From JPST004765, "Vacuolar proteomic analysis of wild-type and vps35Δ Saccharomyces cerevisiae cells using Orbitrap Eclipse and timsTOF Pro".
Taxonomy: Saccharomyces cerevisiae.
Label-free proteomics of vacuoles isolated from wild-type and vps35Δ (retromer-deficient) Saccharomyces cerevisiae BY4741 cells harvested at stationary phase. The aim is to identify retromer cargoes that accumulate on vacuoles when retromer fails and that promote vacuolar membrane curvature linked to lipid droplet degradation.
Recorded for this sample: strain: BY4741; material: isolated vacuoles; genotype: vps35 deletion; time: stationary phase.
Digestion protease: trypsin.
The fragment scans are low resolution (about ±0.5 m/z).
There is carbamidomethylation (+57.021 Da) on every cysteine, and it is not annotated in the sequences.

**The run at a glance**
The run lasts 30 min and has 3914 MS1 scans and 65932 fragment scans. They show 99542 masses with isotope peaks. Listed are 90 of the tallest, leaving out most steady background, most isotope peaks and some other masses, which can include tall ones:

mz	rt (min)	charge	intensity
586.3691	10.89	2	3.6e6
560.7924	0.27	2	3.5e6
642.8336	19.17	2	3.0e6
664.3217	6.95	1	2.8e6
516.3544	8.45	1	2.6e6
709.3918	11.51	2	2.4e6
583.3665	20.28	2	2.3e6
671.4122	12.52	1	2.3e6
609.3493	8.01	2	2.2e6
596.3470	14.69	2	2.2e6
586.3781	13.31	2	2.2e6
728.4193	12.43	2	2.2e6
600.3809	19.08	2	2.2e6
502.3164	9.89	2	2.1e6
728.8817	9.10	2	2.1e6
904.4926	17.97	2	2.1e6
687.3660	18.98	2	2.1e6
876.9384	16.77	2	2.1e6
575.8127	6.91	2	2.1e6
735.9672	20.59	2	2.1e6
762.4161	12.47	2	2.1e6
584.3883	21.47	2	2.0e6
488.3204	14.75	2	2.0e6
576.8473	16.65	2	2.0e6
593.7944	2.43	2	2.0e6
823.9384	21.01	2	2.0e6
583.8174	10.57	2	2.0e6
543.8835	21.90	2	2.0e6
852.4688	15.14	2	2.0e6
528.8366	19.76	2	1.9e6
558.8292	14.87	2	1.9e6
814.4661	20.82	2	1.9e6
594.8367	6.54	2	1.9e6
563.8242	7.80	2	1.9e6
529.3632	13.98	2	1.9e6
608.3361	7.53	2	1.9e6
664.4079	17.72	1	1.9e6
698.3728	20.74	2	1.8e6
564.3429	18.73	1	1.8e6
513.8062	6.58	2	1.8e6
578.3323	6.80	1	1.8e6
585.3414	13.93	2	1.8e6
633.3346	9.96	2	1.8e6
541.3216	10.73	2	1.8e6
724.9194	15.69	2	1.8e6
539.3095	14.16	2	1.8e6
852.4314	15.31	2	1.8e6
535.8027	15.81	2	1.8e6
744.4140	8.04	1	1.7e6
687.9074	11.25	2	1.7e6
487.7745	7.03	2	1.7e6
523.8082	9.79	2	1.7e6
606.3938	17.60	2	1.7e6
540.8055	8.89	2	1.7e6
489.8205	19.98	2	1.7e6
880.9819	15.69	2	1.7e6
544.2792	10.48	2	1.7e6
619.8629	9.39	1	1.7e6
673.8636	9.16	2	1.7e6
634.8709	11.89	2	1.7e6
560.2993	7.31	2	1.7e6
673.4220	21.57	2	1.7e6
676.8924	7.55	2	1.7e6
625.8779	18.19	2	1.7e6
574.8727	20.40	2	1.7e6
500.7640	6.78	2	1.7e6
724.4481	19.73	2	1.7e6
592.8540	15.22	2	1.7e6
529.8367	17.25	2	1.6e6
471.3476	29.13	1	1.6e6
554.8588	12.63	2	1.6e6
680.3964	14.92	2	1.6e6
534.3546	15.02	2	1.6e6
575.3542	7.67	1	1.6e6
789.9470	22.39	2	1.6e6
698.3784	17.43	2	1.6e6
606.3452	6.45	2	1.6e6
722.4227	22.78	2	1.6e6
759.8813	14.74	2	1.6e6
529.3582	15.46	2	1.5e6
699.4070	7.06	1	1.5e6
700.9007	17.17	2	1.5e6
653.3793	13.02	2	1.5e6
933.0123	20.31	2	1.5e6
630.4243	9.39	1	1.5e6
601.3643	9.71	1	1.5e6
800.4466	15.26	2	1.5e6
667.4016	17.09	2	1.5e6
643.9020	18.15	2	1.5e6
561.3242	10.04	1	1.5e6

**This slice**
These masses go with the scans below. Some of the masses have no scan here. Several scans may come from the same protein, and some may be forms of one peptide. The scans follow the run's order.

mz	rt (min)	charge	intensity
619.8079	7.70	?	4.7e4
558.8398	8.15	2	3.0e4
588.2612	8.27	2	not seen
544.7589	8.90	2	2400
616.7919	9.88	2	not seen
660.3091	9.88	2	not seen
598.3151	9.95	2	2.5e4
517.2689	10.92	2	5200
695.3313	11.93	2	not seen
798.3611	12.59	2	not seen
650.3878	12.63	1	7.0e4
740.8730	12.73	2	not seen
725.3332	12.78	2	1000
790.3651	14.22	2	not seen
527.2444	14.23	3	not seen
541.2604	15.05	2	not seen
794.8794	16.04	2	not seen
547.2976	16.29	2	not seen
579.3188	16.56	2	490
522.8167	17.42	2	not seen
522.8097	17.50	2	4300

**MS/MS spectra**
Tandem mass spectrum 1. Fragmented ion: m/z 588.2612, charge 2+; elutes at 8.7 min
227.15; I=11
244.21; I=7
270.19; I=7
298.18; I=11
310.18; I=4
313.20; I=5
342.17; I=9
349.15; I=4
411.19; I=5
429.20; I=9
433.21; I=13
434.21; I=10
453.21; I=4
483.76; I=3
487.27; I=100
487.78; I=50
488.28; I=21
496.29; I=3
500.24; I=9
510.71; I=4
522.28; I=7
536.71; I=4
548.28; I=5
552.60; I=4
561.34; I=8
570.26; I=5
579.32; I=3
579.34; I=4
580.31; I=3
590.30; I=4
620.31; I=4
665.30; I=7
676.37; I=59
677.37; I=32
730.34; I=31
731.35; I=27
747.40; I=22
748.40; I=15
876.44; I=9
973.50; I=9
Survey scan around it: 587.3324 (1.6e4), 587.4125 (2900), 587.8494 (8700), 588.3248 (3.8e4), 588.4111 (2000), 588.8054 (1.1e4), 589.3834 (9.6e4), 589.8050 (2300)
Top candidate: SDPEAPGYDPK - confident, 99%
From: Pleiotropic ABC efflux transporter of multiple drugs (PDR5, P33302)
Labelled peaks:
227.15; I=11 [y_2-NH3]
244.21; I=7 [y_2]
270.19; I=7 [?]
298.18; I=11 [?]
310.18; I=4 [?]
313.20; I=5 [?]
342.17; I=9 [y_3-NH3]
349.15; I=4 [?]
411.19; I=5 [b_4-H2O]
429.20; I=9 [b_4]
433.21; I=13 [?]
434.21; I=10 [?]
453.21; I=4 [?]
483.76; I=3 [?]
487.27; I=100 [y_9++]
487.78; I=50 [?]
488.28; I=21 [?]
496.29; I=3 [?]
500.24; I=9 [b_5]
510.71; I=4 [?]
522.28; I=7 [y_4]
536.71; I=4 [?]
548.28; I=5 [?]
552.60; I=4 [?]
561.34; I=8 [y_5-H2O]
570.26; I=5 [?]
579.32; I=3 [?]
579.34; I=4 [?]
580.31; I=3 [?]
590.30; I=4 [?]
620.31; I=4 [?]
665.30; I=7 [?]
676.37; I=59 [y_6]
677.37; I=32 [y_6 isotope]
730.34; I=31 [y_7-NH3]
731.35; I=27 [?]
747.40; I=22 [y_7]
748.40; I=15 [?]
876.44; I=9 [y_8]
973.50; I=9 [y_9]

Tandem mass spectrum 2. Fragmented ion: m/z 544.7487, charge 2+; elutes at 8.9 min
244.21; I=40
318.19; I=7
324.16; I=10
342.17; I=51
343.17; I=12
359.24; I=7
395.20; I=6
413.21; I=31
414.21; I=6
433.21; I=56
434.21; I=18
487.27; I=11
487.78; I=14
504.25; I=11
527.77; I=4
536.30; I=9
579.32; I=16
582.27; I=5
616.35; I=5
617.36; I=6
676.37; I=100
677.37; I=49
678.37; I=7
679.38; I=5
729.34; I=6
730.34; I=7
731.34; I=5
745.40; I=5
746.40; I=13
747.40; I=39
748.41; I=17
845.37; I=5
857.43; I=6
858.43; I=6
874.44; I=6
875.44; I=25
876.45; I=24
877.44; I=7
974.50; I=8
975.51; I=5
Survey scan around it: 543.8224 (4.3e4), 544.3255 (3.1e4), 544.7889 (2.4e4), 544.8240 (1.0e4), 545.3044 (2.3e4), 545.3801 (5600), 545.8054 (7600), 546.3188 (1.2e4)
Compared with scan 1, the neutral mass is about 87.03 Da lighter. Recurring here: scan 1's y_2, y_6, y_7, y_8 and y_9++. Shifted by that mass: that scan's b_4 to 342.17 (b_3 here), b_5 to 413.21 (b_4 here).
Top candidate: DPEAPGYDPK - confident, 99%
From: Pleiotropic ABC efflux transporter of multiple drugs (PDR5, P33302)
Labelled peaks:
244.21; I=40 [y_2]
318.19; I=7 [?]
324.16; I=10 [b_3-H2O]
342.17; I=51 [b_3]
343.17; I=12 [?]
359.24; I=7 [y_3]
395.20; I=6 [b_4-H2O]
413.21; I=31 [b_4]
414.21; I=6 [b_4 isotope]
433.21; I=56 [?]
434.21; I=18 [?]
487.27; I=11 [y_9++]
487.78; I=14 [?]
504.25; I=11 [y_4-H2O]
527.77; I=4 [?]
536.30; I=9 [?]
579.32; I=16 [y_5]
582.27; I=5 [?]
616.35; I=5 [?]
617.36; I=6 [?]
676.37; I=100 [y_6]
677.37; I=49 [y_6 isotope]
678.37; I=7 [?]
679.38; I=5 [?]
729.34; I=6 [y_7-H2O]
730.34; I=7 [?]
731.34; I=5 [?]
745.40; I=5 [?]
746.40; I=13 [?]
747.40; I=39 [y_7]
748.41; I=17 [y_7 isotope]
845.37; I=5 [b_8]
857.43; I=6 [?]
858.43; I=6 [y_8-H2O]
874.44; I=6 [?]
875.44; I=25 [?]
876.45; I=24 [y_8]
877.44; I=7 [y_8 isotope]
974.50; I=8 [?]
975.51; I=5 [?]

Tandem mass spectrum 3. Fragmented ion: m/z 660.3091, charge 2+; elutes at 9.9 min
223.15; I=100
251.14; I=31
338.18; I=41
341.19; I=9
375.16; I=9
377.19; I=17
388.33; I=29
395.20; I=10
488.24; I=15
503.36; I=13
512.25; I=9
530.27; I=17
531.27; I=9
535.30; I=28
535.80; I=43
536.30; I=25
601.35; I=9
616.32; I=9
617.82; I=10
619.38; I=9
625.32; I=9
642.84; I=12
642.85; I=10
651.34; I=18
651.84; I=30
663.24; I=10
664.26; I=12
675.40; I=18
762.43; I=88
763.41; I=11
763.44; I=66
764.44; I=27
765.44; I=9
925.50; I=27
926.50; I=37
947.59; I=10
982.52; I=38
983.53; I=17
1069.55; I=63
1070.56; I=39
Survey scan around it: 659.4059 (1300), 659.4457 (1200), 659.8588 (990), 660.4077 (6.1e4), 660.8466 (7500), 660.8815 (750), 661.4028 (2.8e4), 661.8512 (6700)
Top candidate: SYSGYSGDDIKK - confident, 99%
From: Pleiotropic ABC efflux transporter of multiple drugs (PDR5, P33302)
Labelled peaks:
223.15; I=100 [a_2]
251.14; I=31 [b_2]
338.18; I=41 [b_3]
341.19; I=9 [?]
375.16; I=9 [?]
377.19; I=17 [b_4-H2O]
388.33; I=29 [y_3]
395.20; I=10 [b_4]
488.24; I=15 [?]
503.36; I=13 [y_4]
512.25; I=9 [?]
530.27; I=17 [a_5]
531.27; I=9 [?]
535.30; I=28 [y_10++]
535.80; I=43 [?]
536.30; I=25 [?]
601.35; I=9 [y_5-NH3]
616.32; I=9 [?]
617.82; I=10 [?]
619.38; I=9 [?]
625.32; I=9 [?]
642.84; I=12 [?]
642.85; I=10 [?]
651.34; I=18 [precursor-H2O++]
651.84; I=30 [?]
663.24; I=10 [?]
664.26; I=12 [?]
675.40; I=18 [y_6]
762.43; I=88 [y_7]
763.41; I=11 [y_7 isotope]
763.44; I=66 [?]
764.44; I=27 [?]
765.44; I=9 [?]
925.50; I=27 [y_8]
926.50; I=37 [?]
947.59; I=10 [?]
982.52; I=38 [y_9]
983.53; I=17 [y_9 isotope]
1069.55; I=63 [y_10]
1070.56; I=39 [y_10 isotope]

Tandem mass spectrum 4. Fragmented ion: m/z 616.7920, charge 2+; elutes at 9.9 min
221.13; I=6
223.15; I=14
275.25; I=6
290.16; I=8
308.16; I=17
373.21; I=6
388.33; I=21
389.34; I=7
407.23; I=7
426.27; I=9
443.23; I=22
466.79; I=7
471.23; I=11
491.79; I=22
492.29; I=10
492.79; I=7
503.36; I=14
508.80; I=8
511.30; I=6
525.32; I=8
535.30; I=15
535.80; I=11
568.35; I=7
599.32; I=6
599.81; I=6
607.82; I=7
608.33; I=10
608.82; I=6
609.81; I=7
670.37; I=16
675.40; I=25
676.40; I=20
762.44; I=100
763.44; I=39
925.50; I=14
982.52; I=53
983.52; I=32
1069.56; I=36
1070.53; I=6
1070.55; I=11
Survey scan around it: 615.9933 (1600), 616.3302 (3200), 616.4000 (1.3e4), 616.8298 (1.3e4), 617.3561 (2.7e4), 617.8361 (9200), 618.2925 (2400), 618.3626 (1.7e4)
Against scan 3, this peptide measures about 87.03 Da lighter. Shared peaks include scan 3's y_3, y_4, y_6, y_7, y_8, y_9, y_10 and y_10++. Moved by the same mass: that scan's b_4 to 308.16 (b_3 here).
Top candidate: YSGYSGDDIKK - confident, 99%
From: Pleiotropic ABC efflux transporter of multiple drugs (PDR5, P33302)
Labelled peaks:
221.13; I=6 [?]
223.15; I=14 [a_2]
275.25; I=6 [y_2]
290.16; I=8 [b_3-H2O]
308.16; I=17 [b_3]
373.21; I=6 [?]
388.33; I=21 [y_3]
389.34; I=7 [y_3 isotope]
407.23; I=7 [?]
426.27; I=9 [?]
443.23; I=22 [a_4]
466.79; I=7 [?]
471.23; I=11 [b_4]
491.79; I=22 [y_9++]
492.29; I=10 [?]
492.79; I=7 [?]
503.36; I=14 [y_4]
508.80; I=8 [?]
511.30; I=6 [?]
525.32; I=8 [?]
535.30; I=15 [y_10++]
535.80; I=11 [?]
568.35; I=7 [?]
599.32; I=6 [?]
599.81; I=6 [?]
607.82; I=7 [precursor-H2O++]
608.33; I=10 [?]
608.82; I=6 [?]
609.81; I=7 [?]
670.37; I=16 [?]
675.40; I=25 [y_6]
676.40; I=20 [?]
762.44; I=100 [y_7]
763.44; I=39 [y_7 isotope]
925.50; I=14 [y_8]
982.52; I=53 [y_9]
983.52; I=32 [y_9 isotope]
1069.56; I=36 [y_10]
1070.53; I=6 [y_10 isotope]
1070.55; I=11 [?]

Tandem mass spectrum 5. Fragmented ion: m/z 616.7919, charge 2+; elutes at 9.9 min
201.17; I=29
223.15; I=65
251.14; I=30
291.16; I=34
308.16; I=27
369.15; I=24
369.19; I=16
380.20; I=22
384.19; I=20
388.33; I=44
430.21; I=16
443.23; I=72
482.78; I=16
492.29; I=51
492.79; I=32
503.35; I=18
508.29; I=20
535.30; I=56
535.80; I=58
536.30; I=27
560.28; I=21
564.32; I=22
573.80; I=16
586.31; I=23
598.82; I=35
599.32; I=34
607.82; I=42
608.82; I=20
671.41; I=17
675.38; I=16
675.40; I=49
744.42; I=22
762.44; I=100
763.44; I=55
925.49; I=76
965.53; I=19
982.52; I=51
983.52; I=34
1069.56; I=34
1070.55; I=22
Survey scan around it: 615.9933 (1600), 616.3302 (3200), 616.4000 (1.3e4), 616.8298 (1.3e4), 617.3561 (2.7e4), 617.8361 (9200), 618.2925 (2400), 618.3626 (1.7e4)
Same precursor as scan 4 and at about the same time. Shared peaks include that scan's y_3, y_4, y_6, y_7, y_8, y_9, y_10 and y_10++.
Top candidate: YSGYSGDDIKK - confident, 99%
From: Pleiotropic ABC efflux transporter of multiple drugs (PDR5, P33302)
Labelled peaks:
201.17; I=29 [?]
223.15; I=65 [a_2]
251.14; I=30 [b_2]
291.16; I=34 [?]
308.16; I=27 [b_3]
369.15; I=24 [?]
369.19; I=16 [?]
380.20; I=22 [?]
384.19; I=20 [?]
388.33; I=44 [y_3]
430.21; I=16 [?]
443.23; I=72 [a_4]
482.78; I=16 [y_9-H2O++]
492.29; I=51 [?]
492.79; I=32 [?]
503.35; I=18 [y_4]
508.29; I=20 [?]
535.30; I=56 [y_10++]
535.80; I=58 [?]
536.30; I=27 [?]
560.28; I=21 [?]
564.32; I=22 [?]
573.80; I=16 [?]
586.31; I=23 [?]
598.82; I=35 [?]
599.32; I=34 [?]
607.82; I=42 [precursor-H2O++]
608.82; I=20 [?]
671.41; I=17 [?]
675.38; I=16 [?]
675.40; I=49 [y_6]
744.42; I=22 [y_7-H2O]
762.44; I=100 [y_7]
763.44; I=55 [y_7 isotope]
925.49; I=76 [y_8]
965.53; I=19 [y_9-NH3]
982.52; I=51 [y_9]
983.52; I=34 [y_9 isotope]
1069.56; I=34 [y_10]
1070.55; I=22 [y_10 isotope]

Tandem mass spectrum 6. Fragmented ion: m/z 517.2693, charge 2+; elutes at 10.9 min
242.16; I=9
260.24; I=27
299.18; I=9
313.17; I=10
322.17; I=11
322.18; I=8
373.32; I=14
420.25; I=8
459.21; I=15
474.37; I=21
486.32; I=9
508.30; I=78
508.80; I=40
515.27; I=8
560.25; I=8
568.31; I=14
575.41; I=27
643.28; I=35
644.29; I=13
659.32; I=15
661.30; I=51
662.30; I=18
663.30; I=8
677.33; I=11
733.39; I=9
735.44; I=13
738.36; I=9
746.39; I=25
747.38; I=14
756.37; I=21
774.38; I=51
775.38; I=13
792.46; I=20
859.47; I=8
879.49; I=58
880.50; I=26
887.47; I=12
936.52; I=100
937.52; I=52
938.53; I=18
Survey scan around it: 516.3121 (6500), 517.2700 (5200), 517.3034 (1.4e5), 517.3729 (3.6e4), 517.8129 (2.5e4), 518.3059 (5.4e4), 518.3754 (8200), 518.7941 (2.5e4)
Top candidate: PGSGCTTLLK - confident, 99%
From: Pleiotropic ABC efflux transporter of multiple drugs (PDR5, P33302) (or a close relative)
Labelled peaks:
242.16; I=9 [b_3]
260.24; I=27 [y_2]
299.18; I=9 [b_4]
313.17; I=10 [?]
322.17; I=11 [?]
322.18; I=8 [?]
373.32; I=14 [y_3]
420.25; I=8 [?]
459.21; I=15 [b_5]
474.37; I=21 [y_4]
486.32; I=9 [?]
508.30; I=78 [precursor-H2O++]
508.80; I=40 [?]
515.27; I=8 [?]
560.25; I=8 [b_6]
568.31; I=14 [?]
575.41; I=27 [y_5]
643.28; I=35 [b_7-H2O]
644.29; I=13 [b_7-H2O isotope]
659.32; I=15 [?]
661.30; I=51 [b_7]
662.30; I=18 [b_7 isotope]
663.30; I=8 [?]
677.33; I=11 [?]
733.39; I=9 [?]
735.44; I=13 [y_6]
738.36; I=9 [?]
746.39; I=25 [a_8]
747.38; I=14 [?]
756.37; I=21 [b_8-H2O]
774.38; I=51 [b_8]
775.38; I=13 [b_8 isotope]
792.46; I=20 [y_7]
859.47; I=8 [a_9]
879.49; I=58 [y_8]
880.50; I=26 [y_8 isotope]
887.47; I=12 [b_9]
936.52; I=100 [y_9]
937.52; I=52 [y_9 isotope]
938.53; I=18 [?]

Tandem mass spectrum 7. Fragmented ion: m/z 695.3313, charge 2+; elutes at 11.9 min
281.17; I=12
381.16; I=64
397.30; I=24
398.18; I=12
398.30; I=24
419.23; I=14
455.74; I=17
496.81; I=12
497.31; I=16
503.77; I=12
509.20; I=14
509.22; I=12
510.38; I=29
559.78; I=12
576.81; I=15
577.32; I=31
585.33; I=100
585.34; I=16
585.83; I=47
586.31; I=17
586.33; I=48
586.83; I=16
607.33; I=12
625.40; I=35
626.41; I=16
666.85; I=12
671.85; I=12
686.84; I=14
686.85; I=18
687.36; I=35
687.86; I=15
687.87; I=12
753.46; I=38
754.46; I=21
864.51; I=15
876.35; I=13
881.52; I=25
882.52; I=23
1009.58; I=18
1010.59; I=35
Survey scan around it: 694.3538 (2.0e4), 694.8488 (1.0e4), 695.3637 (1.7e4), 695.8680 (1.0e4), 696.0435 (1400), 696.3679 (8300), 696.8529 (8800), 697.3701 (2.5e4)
Top candidate: GYCQQQDLHLK - confident, 99%
From: Pleiotropic ABC efflux transporter of multiple drugs (PDR5, P33302) (or a close relative)
Labelled peaks:
281.17; I=12 [?]
381.16; I=64 [b_3]
397.30; I=24 [y_3]
398.18; I=12 [?]
398.30; I=24 [?]
419.23; I=14 [?]
455.74; I=17 [?]
496.81; I=12 [?]
497.31; I=16 [?]
503.77; I=12 [?]
509.20; I=14 [b_4]
509.22; I=12 [?]
510.38; I=29 [y_4]
559.78; I=12 [?]
576.81; I=15 [?]
577.32; I=31 [?]
585.33; I=100 [y_9++]
585.34; I=16 [?]
585.83; I=47 [?]
586.31; I=17 [?]
586.33; I=48 [?]
586.83; I=16 [?]
607.33; I=12 [?]
625.40; I=35 [y_5]
626.41; I=16 [y_5 isotope]
666.85; I=12 [y_10++]
671.85; I=12 [?]
686.84; I=14 [?]
686.85; I=18 [?]
687.36; I=35 [?]
687.86; I=15 [?]
687.87; I=12 [?]
753.46; I=38 [y_6]
754.46; I=21 [y_6 isotope]
864.51; I=15 [y_7-NH3]
876.35; I=13 [?]
881.52; I=25 [y_7]
882.52; I=23 [?]
1009.58; I=18 [y_8]
1010.59; I=35 [?]

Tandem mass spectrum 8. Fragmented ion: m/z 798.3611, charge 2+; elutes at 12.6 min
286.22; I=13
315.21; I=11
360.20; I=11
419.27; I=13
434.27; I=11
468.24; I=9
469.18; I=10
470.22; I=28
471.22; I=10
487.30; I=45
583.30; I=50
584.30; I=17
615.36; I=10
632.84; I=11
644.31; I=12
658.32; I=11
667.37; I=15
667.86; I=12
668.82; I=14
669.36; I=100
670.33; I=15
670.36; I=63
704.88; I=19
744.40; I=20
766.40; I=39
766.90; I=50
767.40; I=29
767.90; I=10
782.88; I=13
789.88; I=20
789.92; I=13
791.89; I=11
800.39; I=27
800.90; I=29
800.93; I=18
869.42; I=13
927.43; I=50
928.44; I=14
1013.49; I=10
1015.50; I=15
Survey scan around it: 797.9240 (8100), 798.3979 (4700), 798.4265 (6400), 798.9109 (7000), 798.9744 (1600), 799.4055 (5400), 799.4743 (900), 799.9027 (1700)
Top candidate: NM(ox)AHLSAADPDFYK - tentative, 60%
From: Pleiotropic ABC efflux transporter of multiple drugs (PDR5, P33302), if the peptide is right
Labelled peaks:
286.22; I=13 [?]
315.21; I=11 [b_3-H2O]
360.20; I=11 [?]
419.27; I=13 [?]
434.27; I=11 [?]
468.24; I=9 [?]
469.18; I=10 [?]
470.22; I=28 [b_4]
471.22; I=10 [b_4 isotope]
487.30; I=45 [?]
583.30; I=50 [b_5]
584.30; I=17 [b_5 isotope]
615.36; I=10 [?]
632.84; I=11 [?]
644.31; I=12 [?]
658.32; I=11 [?]
667.37; I=15 [?]
667.86; I=12 [y_12++]
668.82; I=14 [?]
669.36; I=100 [y_5]
670.33; I=15 [b_6]
670.36; I=63 [?]
704.88; I=19 [?]
744.40; I=20 [?]
766.40; I=39 [y_6-H2O]
766.90; I=50 [?]
767.40; I=29 [?]
767.90; I=10 [?]
782.88; I=13 [?]
789.88; I=20 [?]
789.92; I=13 [?]
791.89; I=11 [?]
800.39; I=27 [?]
800.90; I=29 [?]
800.93; I=18 [?]
869.42; I=13 [?]
927.43; I=50 [b_9]
928.44; I=14 [b_9 isotope]
1013.49; I=10 [y_9]
1015.50; I=15 [?]

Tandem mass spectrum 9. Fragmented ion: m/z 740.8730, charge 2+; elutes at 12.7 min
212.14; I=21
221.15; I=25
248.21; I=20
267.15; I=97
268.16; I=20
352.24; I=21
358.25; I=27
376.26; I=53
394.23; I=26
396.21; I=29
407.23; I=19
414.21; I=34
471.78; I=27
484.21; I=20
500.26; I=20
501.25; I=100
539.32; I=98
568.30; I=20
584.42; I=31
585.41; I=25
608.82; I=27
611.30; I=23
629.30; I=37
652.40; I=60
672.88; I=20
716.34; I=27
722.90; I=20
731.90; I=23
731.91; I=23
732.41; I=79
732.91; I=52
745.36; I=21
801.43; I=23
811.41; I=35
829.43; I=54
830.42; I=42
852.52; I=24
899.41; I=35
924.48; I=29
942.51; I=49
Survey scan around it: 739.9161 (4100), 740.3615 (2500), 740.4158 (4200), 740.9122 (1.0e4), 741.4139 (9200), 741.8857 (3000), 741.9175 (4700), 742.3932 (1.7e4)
Top candidate: HEFSQSIIYQTK - confident, 99%
From: Pleiotropic ABC efflux transporter of multiple drugs (PDR5, P33302)
Labelled peaks:
212.14; I=21 [?]
221.15; I=25 [?]
248.21; I=20 [y_2]
267.15; I=97 [b_2]
268.16; I=20 [?]
352.24; I=21 [?]
358.25; I=27 [y_3-H2O]
376.26; I=53 [y_3]
394.23; I=26 [?]
396.21; I=29 [b_3-H2O]
407.23; I=19 [?]
414.21; I=34 [b_3]
471.78; I=27 [b_8++]
484.21; I=20 [b_4-NH3]
500.26; I=20 [?]
501.25; I=100 [b_4]
539.32; I=98 [y_4]
568.30; I=20 [?]
584.42; I=31 [?]
585.41; I=25 [?]
608.82; I=27 [?]
611.30; I=23 [b_5-H2O]
629.30; I=37 [b_5]
652.40; I=60 [y_5]
672.88; I=20 [?]
716.34; I=27 [b_6]
722.90; I=20 [?]
731.90; I=23 [precursor-H2O++]
731.91; I=23 [?]
732.41; I=79 [?]
732.91; I=52 [?]
745.36; I=21 [?]
801.43; I=23 [a_7]
811.41; I=35 [b_7-H2O]
829.43; I=54 [b_7]
830.42; I=42 [?]
852.52; I=24 [y_7]
899.41; I=35 [?]
924.48; I=29 [b_8-H2O]
942.51; I=49 [b_8]

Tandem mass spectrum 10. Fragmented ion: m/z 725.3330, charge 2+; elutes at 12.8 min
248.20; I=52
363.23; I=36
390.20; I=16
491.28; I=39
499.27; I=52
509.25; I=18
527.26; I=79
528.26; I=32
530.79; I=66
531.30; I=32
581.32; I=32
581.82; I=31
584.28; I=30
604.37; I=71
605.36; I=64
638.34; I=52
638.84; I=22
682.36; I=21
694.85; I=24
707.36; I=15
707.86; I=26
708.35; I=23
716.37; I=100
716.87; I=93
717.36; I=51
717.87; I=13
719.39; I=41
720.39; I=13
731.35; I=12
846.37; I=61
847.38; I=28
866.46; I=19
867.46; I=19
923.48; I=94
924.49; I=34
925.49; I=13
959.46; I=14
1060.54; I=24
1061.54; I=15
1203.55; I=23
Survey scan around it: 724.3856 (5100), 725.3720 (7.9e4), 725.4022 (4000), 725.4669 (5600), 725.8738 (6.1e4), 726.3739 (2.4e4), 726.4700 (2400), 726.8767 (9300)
Top candidate: SSNTHGFDLGADTK - confident, 99%
From: Pleiotropic ABC efflux transporter of multiple drugs (PDR5, P33302)
Labelled peaks:
248.20; I=52 [y_2]
363.23; I=36 [y_3]
390.20; I=16 [b_4]
491.28; I=39 [y_5]
499.27; I=52 [a_5]
509.25; I=18 [b_5-H2O]
527.26; I=79 [b_5]
528.26; I=32 [b_5 isotope]
530.79; I=66 [y_10++]
531.30; I=32 [?]
581.32; I=32 [y_11++]
581.82; I=31 [?]
584.28; I=30 [b_6]
604.37; I=71 [y_6]
605.36; I=64 [?]
638.34; I=52 [y_12++]
638.84; I=22 [?]
682.36; I=21 [?]
694.85; I=24 [?]
707.36; I=15 [?]
707.86; I=26 [?]
708.35; I=23 [?]
716.37; I=100 [precursor-H2O++]
716.87; I=93 [?]
717.36; I=51 [?]
717.87; I=13 [?]
719.39; I=41 [y_7]
720.39; I=13 [y_7 isotope]
731.35; I=12 [b_7]
846.37; I=61 [b_8]
847.38; I=28 [b_8 isotope]
866.46; I=19 [y_8]
867.46; I=19 [?]
923.48; I=94 [y_9]
924.49; I=34 [y_9 isotope]
925.49; I=13 [?]
959.46; I=14 [b_9]
1060.54; I=24 [y_10]
1061.54; I=15 [y_10 isotope]
1203.55; I=23 [?]

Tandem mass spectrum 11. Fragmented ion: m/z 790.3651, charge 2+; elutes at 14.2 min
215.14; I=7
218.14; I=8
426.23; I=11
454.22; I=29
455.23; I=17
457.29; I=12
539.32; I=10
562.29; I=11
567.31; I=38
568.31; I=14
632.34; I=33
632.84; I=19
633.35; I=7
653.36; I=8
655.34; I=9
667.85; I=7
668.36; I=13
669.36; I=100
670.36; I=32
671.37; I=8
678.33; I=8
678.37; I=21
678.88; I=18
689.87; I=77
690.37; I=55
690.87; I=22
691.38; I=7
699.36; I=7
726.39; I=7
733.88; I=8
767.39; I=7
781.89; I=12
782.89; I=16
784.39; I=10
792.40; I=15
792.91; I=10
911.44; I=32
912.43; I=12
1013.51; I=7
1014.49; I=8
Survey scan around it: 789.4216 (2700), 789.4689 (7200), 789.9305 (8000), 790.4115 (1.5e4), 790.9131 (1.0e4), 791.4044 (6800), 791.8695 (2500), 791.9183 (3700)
Top candidate: NMAHLSAADPDFYK - confident, 99%
From: Pleiotropic ABC efflux transporter of multiple drugs (PDR5, P33302)
Labelled peaks:
215.14; I=7 [?]
218.14; I=8 [a_2]
426.23; I=11 [a_4]
454.22; I=29 [b_4]
455.23; I=17 [?]
457.29; I=12 [y_3]
539.32; I=10 [a_5]
562.29; I=11 [b_11++]
567.31; I=38 [b_5]
568.31; I=14 [b_5 isotope]
632.34; I=33 [y_11++]
632.84; I=19 [?]
633.35; I=7 [?]
653.36; I=8 [?]
655.34; I=9 [?]
667.85; I=7 [y_12++]
668.36; I=13 [?]
669.36; I=100 [y_5]
670.36; I=32 [y_5 isotope]
671.37; I=8 [?]
678.33; I=8 [?]
678.37; I=21 [?]
678.88; I=18 [?]
689.87; I=77 [?]
690.37; I=55 [?]
690.87; I=22 [?]
691.38; I=7 [?]
699.36; I=7 [?]
726.39; I=7 [?]
733.88; I=8 [?]
767.39; I=7 [y_6-NH3]
781.89; I=12 [?]
782.89; I=16 [?]
784.39; I=10 [y_6]
792.40; I=15 [?]
792.91; I=10 [?]
911.44; I=32 [b_9]
912.43; I=12 [b_9 isotope]
1013.51; I=7 [y_9]
1014.49; I=8 [?]

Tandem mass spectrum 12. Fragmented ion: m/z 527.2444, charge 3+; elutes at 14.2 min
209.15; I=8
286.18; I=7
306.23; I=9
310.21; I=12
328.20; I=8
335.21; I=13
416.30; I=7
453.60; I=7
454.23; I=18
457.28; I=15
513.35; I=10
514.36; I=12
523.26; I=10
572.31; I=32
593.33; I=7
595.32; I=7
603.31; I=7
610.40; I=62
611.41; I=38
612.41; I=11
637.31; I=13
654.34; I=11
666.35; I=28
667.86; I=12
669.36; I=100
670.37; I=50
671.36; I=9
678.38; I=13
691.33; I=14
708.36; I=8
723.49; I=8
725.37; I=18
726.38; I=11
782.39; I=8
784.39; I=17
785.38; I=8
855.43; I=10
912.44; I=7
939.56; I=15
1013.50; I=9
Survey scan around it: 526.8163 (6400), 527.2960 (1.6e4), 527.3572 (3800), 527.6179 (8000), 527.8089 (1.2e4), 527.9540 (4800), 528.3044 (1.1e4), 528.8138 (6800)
Same neutral mass as scan 11, in a different charge state and at about the same time. Recurring here: that scan's b_4, y_3, y_5, y_6, y_9 and y_12++.
Top candidate: NMAHLSAADPDFYK - confident, 99%
From: Pleiotropic ABC efflux transporter of multiple drugs (PDR5, P33302)
Labelled peaks:
209.15; I=8 [?]
286.18; I=7 [?]
306.23; I=9 [?]
310.21; I=12 [y_2]
328.20; I=8 [?]
335.21; I=13 [y_5++]
416.30; I=7 [?]
453.60; I=7 [?]
454.23; I=18 [b_4]
457.28; I=15 [y_3]
513.35; I=10 [?]
514.36; I=12 [?]
523.26; I=10 [?]
572.31; I=32 [y_4]
593.33; I=7 [?]
595.32; I=7 [?]
603.31; I=7 [?]
610.40; I=62 [?]
611.41; I=38 [?]
612.41; I=11 [?]
637.31; I=13 [b_6-NH3]
654.34; I=11 [b_6]
666.35; I=28 [?]
667.86; I=12 [y_12++]
669.36; I=100 [y_5]
670.37; I=50 [y_5 isotope]
671.36; I=9 [?]
678.38; I=13 [?]
691.33; I=14 [?]
708.36; I=8 [?]
723.49; I=8 [?]
725.37; I=18 [b_7]
726.38; I=11 [b_7 isotope]
782.39; I=8 [?]
784.39; I=17 [y_6]
785.38; I=8 [y_6 isotope]
855.43; I=10 [y_7]
912.44; I=7 [?]
939.56; I=15 [?]
1013.50; I=9 [y_9]

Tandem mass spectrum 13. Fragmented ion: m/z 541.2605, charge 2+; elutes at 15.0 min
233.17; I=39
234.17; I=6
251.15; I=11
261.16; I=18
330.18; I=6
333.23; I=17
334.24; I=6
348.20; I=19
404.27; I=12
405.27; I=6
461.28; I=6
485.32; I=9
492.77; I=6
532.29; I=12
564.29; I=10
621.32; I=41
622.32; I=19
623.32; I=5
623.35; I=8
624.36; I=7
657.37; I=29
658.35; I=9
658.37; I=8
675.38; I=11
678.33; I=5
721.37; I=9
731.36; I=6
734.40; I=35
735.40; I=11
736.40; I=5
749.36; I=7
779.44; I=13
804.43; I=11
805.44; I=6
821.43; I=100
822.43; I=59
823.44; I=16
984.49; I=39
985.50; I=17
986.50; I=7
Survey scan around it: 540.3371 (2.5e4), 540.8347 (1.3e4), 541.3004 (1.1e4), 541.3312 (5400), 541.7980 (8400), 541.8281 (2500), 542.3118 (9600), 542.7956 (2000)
Top candidate: PYSLGCAWK - confident, 99%
From: Pleiotropic ABC efflux transporter of multiple drugs (PDR5, P33302)
Labelled peaks:
233.17; I=39 [a_2]
234.17; I=6 [?]
251.15; I=11 [?]
261.16; I=18 [b_2]
330.18; I=6 [b_3-H2O]
333.23; I=17 [y_2]
334.24; I=6 [?]
348.20; I=19 [b_3]
404.27; I=12 [y_3]
405.27; I=6 [?]
461.28; I=6 [b_4]
485.32; I=9 [?]
492.77; I=6 [y_8++]
532.29; I=12 [precursor-H2O++]
564.29; I=10 [y_4]
621.32; I=41 [y_5]
622.32; I=19 [y_5 isotope]
623.32; I=5 [?]
623.35; I=8 [?]
624.36; I=7 [?]
657.37; I=29 [?]
658.35; I=9 [?]
658.37; I=8 [?]
675.38; I=11 [?]
678.33; I=5 [b_6]
721.37; I=9 [a_7]
731.36; I=6 [b_7-H2O]
734.40; I=35 [y_6]
735.40; I=11 [y_6 isotope]
736.40; I=5 [?]
749.36; I=7 [b_7]
779.44; I=13 [?]
804.43; I=11 [y_7-NH3]
805.44; I=6 [y_7-NH3 isotope]
821.43; I=100 [y_7]
822.43; I=59 [y_7 isotope]
823.44; I=16 [?]
984.49; I=39 [y_8]
985.50; I=17 [y_8 isotope]
986.50; I=7 [?]

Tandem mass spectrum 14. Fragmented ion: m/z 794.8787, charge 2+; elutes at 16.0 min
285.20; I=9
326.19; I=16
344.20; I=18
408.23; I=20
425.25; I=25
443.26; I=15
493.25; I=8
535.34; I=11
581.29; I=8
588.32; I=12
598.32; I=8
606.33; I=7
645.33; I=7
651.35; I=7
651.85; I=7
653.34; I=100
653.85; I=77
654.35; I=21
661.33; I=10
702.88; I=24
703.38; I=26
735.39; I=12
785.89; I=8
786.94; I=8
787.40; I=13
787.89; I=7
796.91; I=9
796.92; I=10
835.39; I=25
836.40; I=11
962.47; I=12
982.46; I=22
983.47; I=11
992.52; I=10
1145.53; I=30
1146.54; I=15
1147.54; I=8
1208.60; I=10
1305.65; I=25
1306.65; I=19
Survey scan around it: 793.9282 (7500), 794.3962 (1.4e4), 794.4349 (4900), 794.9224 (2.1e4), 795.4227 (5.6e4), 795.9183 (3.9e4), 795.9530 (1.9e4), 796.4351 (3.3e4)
Top candidate: GGKTVYFGDLGEGCK as its M+1 isotope - fairly confident, 90%
From: Pleiotropic ABC efflux transporter of multiple drugs (PDR5, P33302)
Labelled peaks:
285.20; I=9 [?]
326.19; I=16 [b_4-H2O]
344.20; I=18 [b_4]
408.23; I=20 [?]
425.25; I=25 [b_5-H2O]
443.26; I=15 [b_5]
493.25; I=8 [y_4]
535.34; I=11 [?]
581.29; I=8 [?]
588.32; I=12 [b_6-H2O]
598.32; I=8 [?]
606.33; I=7 [b_6]
645.33; I=7 [y_6-H2O]
651.35; I=7 [?]
651.85; I=7 [?]
653.34; I=100 [?]
653.85; I=77 [?]
654.35; I=21 [?]
661.33; I=10 [?]
702.88; I=24 [?]
703.38; I=26 [?]
735.39; I=12 [b_7-H2O]
785.89; I=8 [?]
786.94; I=8 [?]
787.40; I=13 [?]
787.89; I=7 [?]
796.91; I=9 [?]
796.92; I=10 [?]
835.39; I=25 [y_8]
836.40; I=11 [y_8 isotope]
962.47; I=12 [?]
982.46; I=22 [y_9]
983.47; I=11 [y_9 isotope]
992.52; I=10 [?]
1145.53; I=30 [y_10]
1146.54; I=15 [y_10 isotope]
1147.54; I=8 [?]
1208.60; I=10 [?]
1305.65; I=25 [?]
1306.65; I=19 [?]

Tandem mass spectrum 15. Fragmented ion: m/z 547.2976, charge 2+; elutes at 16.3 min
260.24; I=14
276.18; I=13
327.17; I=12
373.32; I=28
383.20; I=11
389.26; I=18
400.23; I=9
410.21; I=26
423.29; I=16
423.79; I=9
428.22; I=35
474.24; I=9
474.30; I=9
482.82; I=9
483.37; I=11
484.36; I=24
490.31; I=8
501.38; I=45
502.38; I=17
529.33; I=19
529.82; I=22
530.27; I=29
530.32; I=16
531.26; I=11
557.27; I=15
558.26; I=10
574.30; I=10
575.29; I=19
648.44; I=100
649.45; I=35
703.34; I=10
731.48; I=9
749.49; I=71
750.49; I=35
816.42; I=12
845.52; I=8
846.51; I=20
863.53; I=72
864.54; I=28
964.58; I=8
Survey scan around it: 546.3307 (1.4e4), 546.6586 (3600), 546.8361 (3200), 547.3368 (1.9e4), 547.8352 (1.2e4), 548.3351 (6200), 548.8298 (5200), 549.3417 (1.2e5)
Top candidate: ETNTFQILK - confident, 99%
From: Pleiotropic ABC efflux transporter of multiple drugs (PDR5, P33302)
Labelled peaks:
260.24; I=14 [y_2]
276.18; I=13 [?]
327.17; I=12 [b_3-H2O]
373.32; I=28 [y_3]
383.20; I=11 [?]
389.26; I=18 [?]
400.23; I=9 [?]
410.21; I=26 [?]
423.29; I=16 [?]
423.79; I=9 [?]
428.22; I=35 [b_4-H2O]
474.24; I=9 [?]
474.30; I=9 [?]
482.82; I=9 [y_8++]
483.37; I=11 [?]
484.36; I=24 [y_4-NH3]
490.31; I=8 [?]
501.38; I=45 [y_4]
502.38; I=17 [y_4 isotope]
529.33; I=19 [?]
529.82; I=22 [?]
530.27; I=29 [?]
530.32; I=16 [?]
531.26; I=11 [?]
557.27; I=15 [?]
558.26; I=10 [?]
574.30; I=10 [?]
575.29; I=19 [b_5-H2O]
648.44; I=100 [y_5]
649.45; I=35 [y_5 isotope]
703.34; I=10 [b_6-H2O]
731.48; I=9 [y_6-H2O]
749.49; I=71 [y_6]
750.49; I=35 [y_6 isotope]
816.42; I=12 [b_7-H2O]
845.52; I=8 [y_7-H2O]
846.51; I=20 [y_7-NH3]
863.53; I=72 [y_7]
864.54; I=28 [y_7 isotope]
964.58; I=8 [y_8]

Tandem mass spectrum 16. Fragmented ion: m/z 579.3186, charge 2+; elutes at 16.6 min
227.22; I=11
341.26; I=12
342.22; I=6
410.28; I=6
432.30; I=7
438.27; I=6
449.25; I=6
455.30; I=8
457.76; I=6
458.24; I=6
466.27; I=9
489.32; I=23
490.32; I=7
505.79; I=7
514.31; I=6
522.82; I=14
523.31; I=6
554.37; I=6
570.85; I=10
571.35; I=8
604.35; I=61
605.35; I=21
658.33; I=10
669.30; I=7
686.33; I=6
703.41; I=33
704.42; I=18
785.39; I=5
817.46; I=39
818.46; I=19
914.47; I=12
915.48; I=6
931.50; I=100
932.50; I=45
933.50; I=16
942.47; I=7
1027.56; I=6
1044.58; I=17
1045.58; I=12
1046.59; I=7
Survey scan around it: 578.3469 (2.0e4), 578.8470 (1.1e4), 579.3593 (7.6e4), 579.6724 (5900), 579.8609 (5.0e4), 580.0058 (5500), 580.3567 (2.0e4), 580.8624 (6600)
Top candidate: ILNNVDGWVK - confident, 99%
From: Pleiotropic ABC efflux transporter of multiple drugs (PDR5, P33302) (or a close relative)
Labelled peaks:
227.22; I=11 [b_2]
341.26; I=12 [b_3]
342.22; I=6 [?]
410.28; I=6 [?]
432.30; I=7 [y_3]
438.27; I=6 [b_4-NH3]
449.25; I=6 [?]
455.30; I=8 [b_4]
457.76; I=6 [?]
458.24; I=6 [?]
466.27; I=9 [y_8++]
489.32; I=23 [y_4]
490.32; I=7 [y_4 isotope]
505.79; I=7 [?]
514.31; I=6 [?]
522.82; I=14 [y_9++]
523.31; I=6 [?]
554.37; I=6 [b_5]
570.85; I=10 [?]
571.35; I=8 [?]
604.35; I=61 [y_5]
605.35; I=21 [y_5 isotope]
658.33; I=10 [?]
669.30; I=7 [b_6]
686.33; I=6 [y_6-NH3]
703.41; I=33 [y_6]
704.42; I=18 [y_6 isotope]
785.39; I=5 [?]
817.46; I=39 [y_7]
818.46; I=19 [y_7 isotope]
914.47; I=12 [y_8-NH3]
915.48; I=6 [y_8-NH3 isotope]
931.50; I=100 [y_8]
932.50; I=45 [y_8 isotope]
933.50; I=16 [?]
942.47; I=7 [?]
1027.56; I=6 [y_9-NH3]
1044.58; I=17 [y_9]
1045.58; I=12 [y_9 isotope]
1046.59; I=7 [?]

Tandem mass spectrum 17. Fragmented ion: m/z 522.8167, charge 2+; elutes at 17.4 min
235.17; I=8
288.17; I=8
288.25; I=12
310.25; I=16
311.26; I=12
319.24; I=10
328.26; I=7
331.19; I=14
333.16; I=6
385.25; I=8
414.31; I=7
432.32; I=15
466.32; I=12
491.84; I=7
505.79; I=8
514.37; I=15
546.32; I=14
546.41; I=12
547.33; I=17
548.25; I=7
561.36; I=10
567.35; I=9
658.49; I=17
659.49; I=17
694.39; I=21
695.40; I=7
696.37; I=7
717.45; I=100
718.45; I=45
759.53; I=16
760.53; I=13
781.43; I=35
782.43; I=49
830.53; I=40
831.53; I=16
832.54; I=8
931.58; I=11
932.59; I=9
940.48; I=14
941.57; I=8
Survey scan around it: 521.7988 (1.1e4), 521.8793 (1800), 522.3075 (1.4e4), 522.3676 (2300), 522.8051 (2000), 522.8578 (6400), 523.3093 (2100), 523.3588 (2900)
Top candidate: LTIGVELTAK - confident, 99%
From: Pleiotropic ABC efflux transporter of multiple drugs (PDR5, P33302)
Labelled peaks:
235.17; I=8 [?]
288.17; I=8 [?]
288.25; I=12 [?]
310.25; I=16 [b_3-H2O]
311.26; I=12 [?]
319.24; I=10 [y_3]
328.26; I=7 [b_3]
331.19; I=14 [y_6++]
333.16; I=6 [?]
385.25; I=8 [b_4]
414.31; I=7 [y_4-H2O]
432.32; I=15 [y_4]
466.32; I=12 [b_5-H2O or y_9++]
491.84; I=7 [?]
505.79; I=8 [?]
514.37; I=15 [?]
546.32; I=14 [?]
546.41; I=12 [?]
547.33; I=17 [?]
548.25; I=7 [?]
561.36; I=10 [y_5]
567.35; I=9 [?]
658.49; I=17 [?]
659.49; I=17 [?]
694.39; I=21 [?]
695.40; I=7 [?]
696.37; I=7 [?]
717.45; I=100 [y_7]
718.45; I=45 [y_7 isotope]
759.53; I=16 [?]
760.53; I=13 [?]
781.43; I=35 [?]
782.43; I=49 [?]
830.53; I=40 [y_8]
831.53; I=16 [y_8 isotope]
832.54; I=8 [?]
931.58; I=11 [y_9]
932.59; I=9 [?]
940.48; I=14 [?]
941.57; I=8 [?]

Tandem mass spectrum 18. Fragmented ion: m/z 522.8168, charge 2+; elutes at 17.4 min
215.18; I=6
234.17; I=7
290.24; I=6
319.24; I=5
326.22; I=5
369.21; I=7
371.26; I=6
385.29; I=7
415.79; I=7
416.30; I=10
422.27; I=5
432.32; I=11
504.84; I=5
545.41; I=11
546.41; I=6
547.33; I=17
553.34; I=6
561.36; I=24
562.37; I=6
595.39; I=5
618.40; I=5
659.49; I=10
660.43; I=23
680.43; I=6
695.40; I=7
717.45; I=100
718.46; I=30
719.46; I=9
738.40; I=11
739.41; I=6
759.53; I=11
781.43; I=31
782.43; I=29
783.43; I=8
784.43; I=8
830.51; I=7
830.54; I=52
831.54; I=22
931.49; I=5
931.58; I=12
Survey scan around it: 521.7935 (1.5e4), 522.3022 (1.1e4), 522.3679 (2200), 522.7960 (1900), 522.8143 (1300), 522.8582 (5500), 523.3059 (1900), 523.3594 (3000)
The same precursor as scan 17 and at about the same time. Shared peaks include that scan's b_4, y_3, y_4, y_5, y_7, y_8 and y_9.
Top candidate: LTIGVELTAK - confident, 99%
From: Pleiotropic ABC efflux transporter of multiple drugs (PDR5, P33302)
Labelled peaks:
215.18; I=6 [b_2]
234.17; I=7 [?]
290.24; I=6 [?]
319.24; I=5 [y_3]
326.22; I=5 [?]
369.21; I=7 [?]
371.26; I=6 [?]
385.29; I=7 [b_4]
415.79; I=7 [y_8++]
416.30; I=10 [?]
422.27; I=5 [?]
432.32; I=11 [y_4]
504.84; I=5 [?]
545.41; I=11 [?]
546.41; I=6 [?]
547.33; I=17 [?]
553.34; I=6 [?]
561.36; I=24 [y_5]
562.37; I=6 [y_5 isotope]
595.39; I=5 [b_6-H2O]
618.40; I=5 [?]
659.49; I=10 [?]
660.43; I=23 [y_6]
680.43; I=6 [?]
695.40; I=7 [?]
717.45; I=100 [y_7]
718.46; I=30 [y_7 isotope]
719.46; I=9 [?]
738.40; I=11 [?]
739.41; I=6 [?]
759.53; I=11 [?]
781.43; I=31 [?]
782.43; I=29 [?]
783.43; I=8 [?]
784.43; I=8 [?]
830.51; I=7 [?]
830.54; I=52 [y_8]
831.54; I=22 [y_8 isotope]
931.49; I=5 [?]
931.58; I=12 [y_9]

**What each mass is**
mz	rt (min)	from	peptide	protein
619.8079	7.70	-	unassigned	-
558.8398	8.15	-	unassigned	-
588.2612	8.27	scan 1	SDPEAPGYDPK	PDR5
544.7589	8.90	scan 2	DPEAPGYDPK	PDR5
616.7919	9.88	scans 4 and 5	YSGYSGDDIKK	PDR5
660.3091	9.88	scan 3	SYSGYSGDDIKK	PDR5
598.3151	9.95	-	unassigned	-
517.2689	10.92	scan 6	PGSGCTTLLK	PDR5 (or a close relative)
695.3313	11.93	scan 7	GYCQQQDLHLK	PDR5 (or a close relative)
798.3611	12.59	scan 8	NM(ox)AHLSAADPDFYK (uncertain)	PDR5, if the peptide is right
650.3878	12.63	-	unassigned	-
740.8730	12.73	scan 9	HEFSQSIIYQTK	PDR5
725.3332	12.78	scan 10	SSNTHGFDLGADTK	PDR5
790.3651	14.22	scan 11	NMAHLSAADPDFYK	PDR5
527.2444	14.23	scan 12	NMAHLSAADPDFYK	PDR5
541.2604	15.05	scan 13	PYSLGCAWK	PDR5
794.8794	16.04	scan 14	GGKTVYFGDLGEGCK as its M+1 isotope	PDR5
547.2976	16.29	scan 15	ETNTFQILK	PDR5
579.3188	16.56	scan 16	ILNNVDGWVK	PDR5 (or a close relative)
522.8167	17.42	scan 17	LTIGVELTAK	PDR5
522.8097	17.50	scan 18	LTIGVELTAK	PDR5

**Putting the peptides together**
- Scans 1, 2, 3, 4, 5, 6, 7, 9, 10, 11, 12, 13, 14, 15, 16, 17 and 18: 14 peptides of Pleiotropic ABC efflux transporter of multiple drugs (PDR5, P33302). These scans cover residues 84-94, 110-132, 169-177, 195-204, 207-220, 222-233, 887-896, 947-957, 1018-1027, 1087-1101 and 1178-1189 of its 1511 residues. 3 of the peptides could also come from a close relative. Scan 8 may belong here too.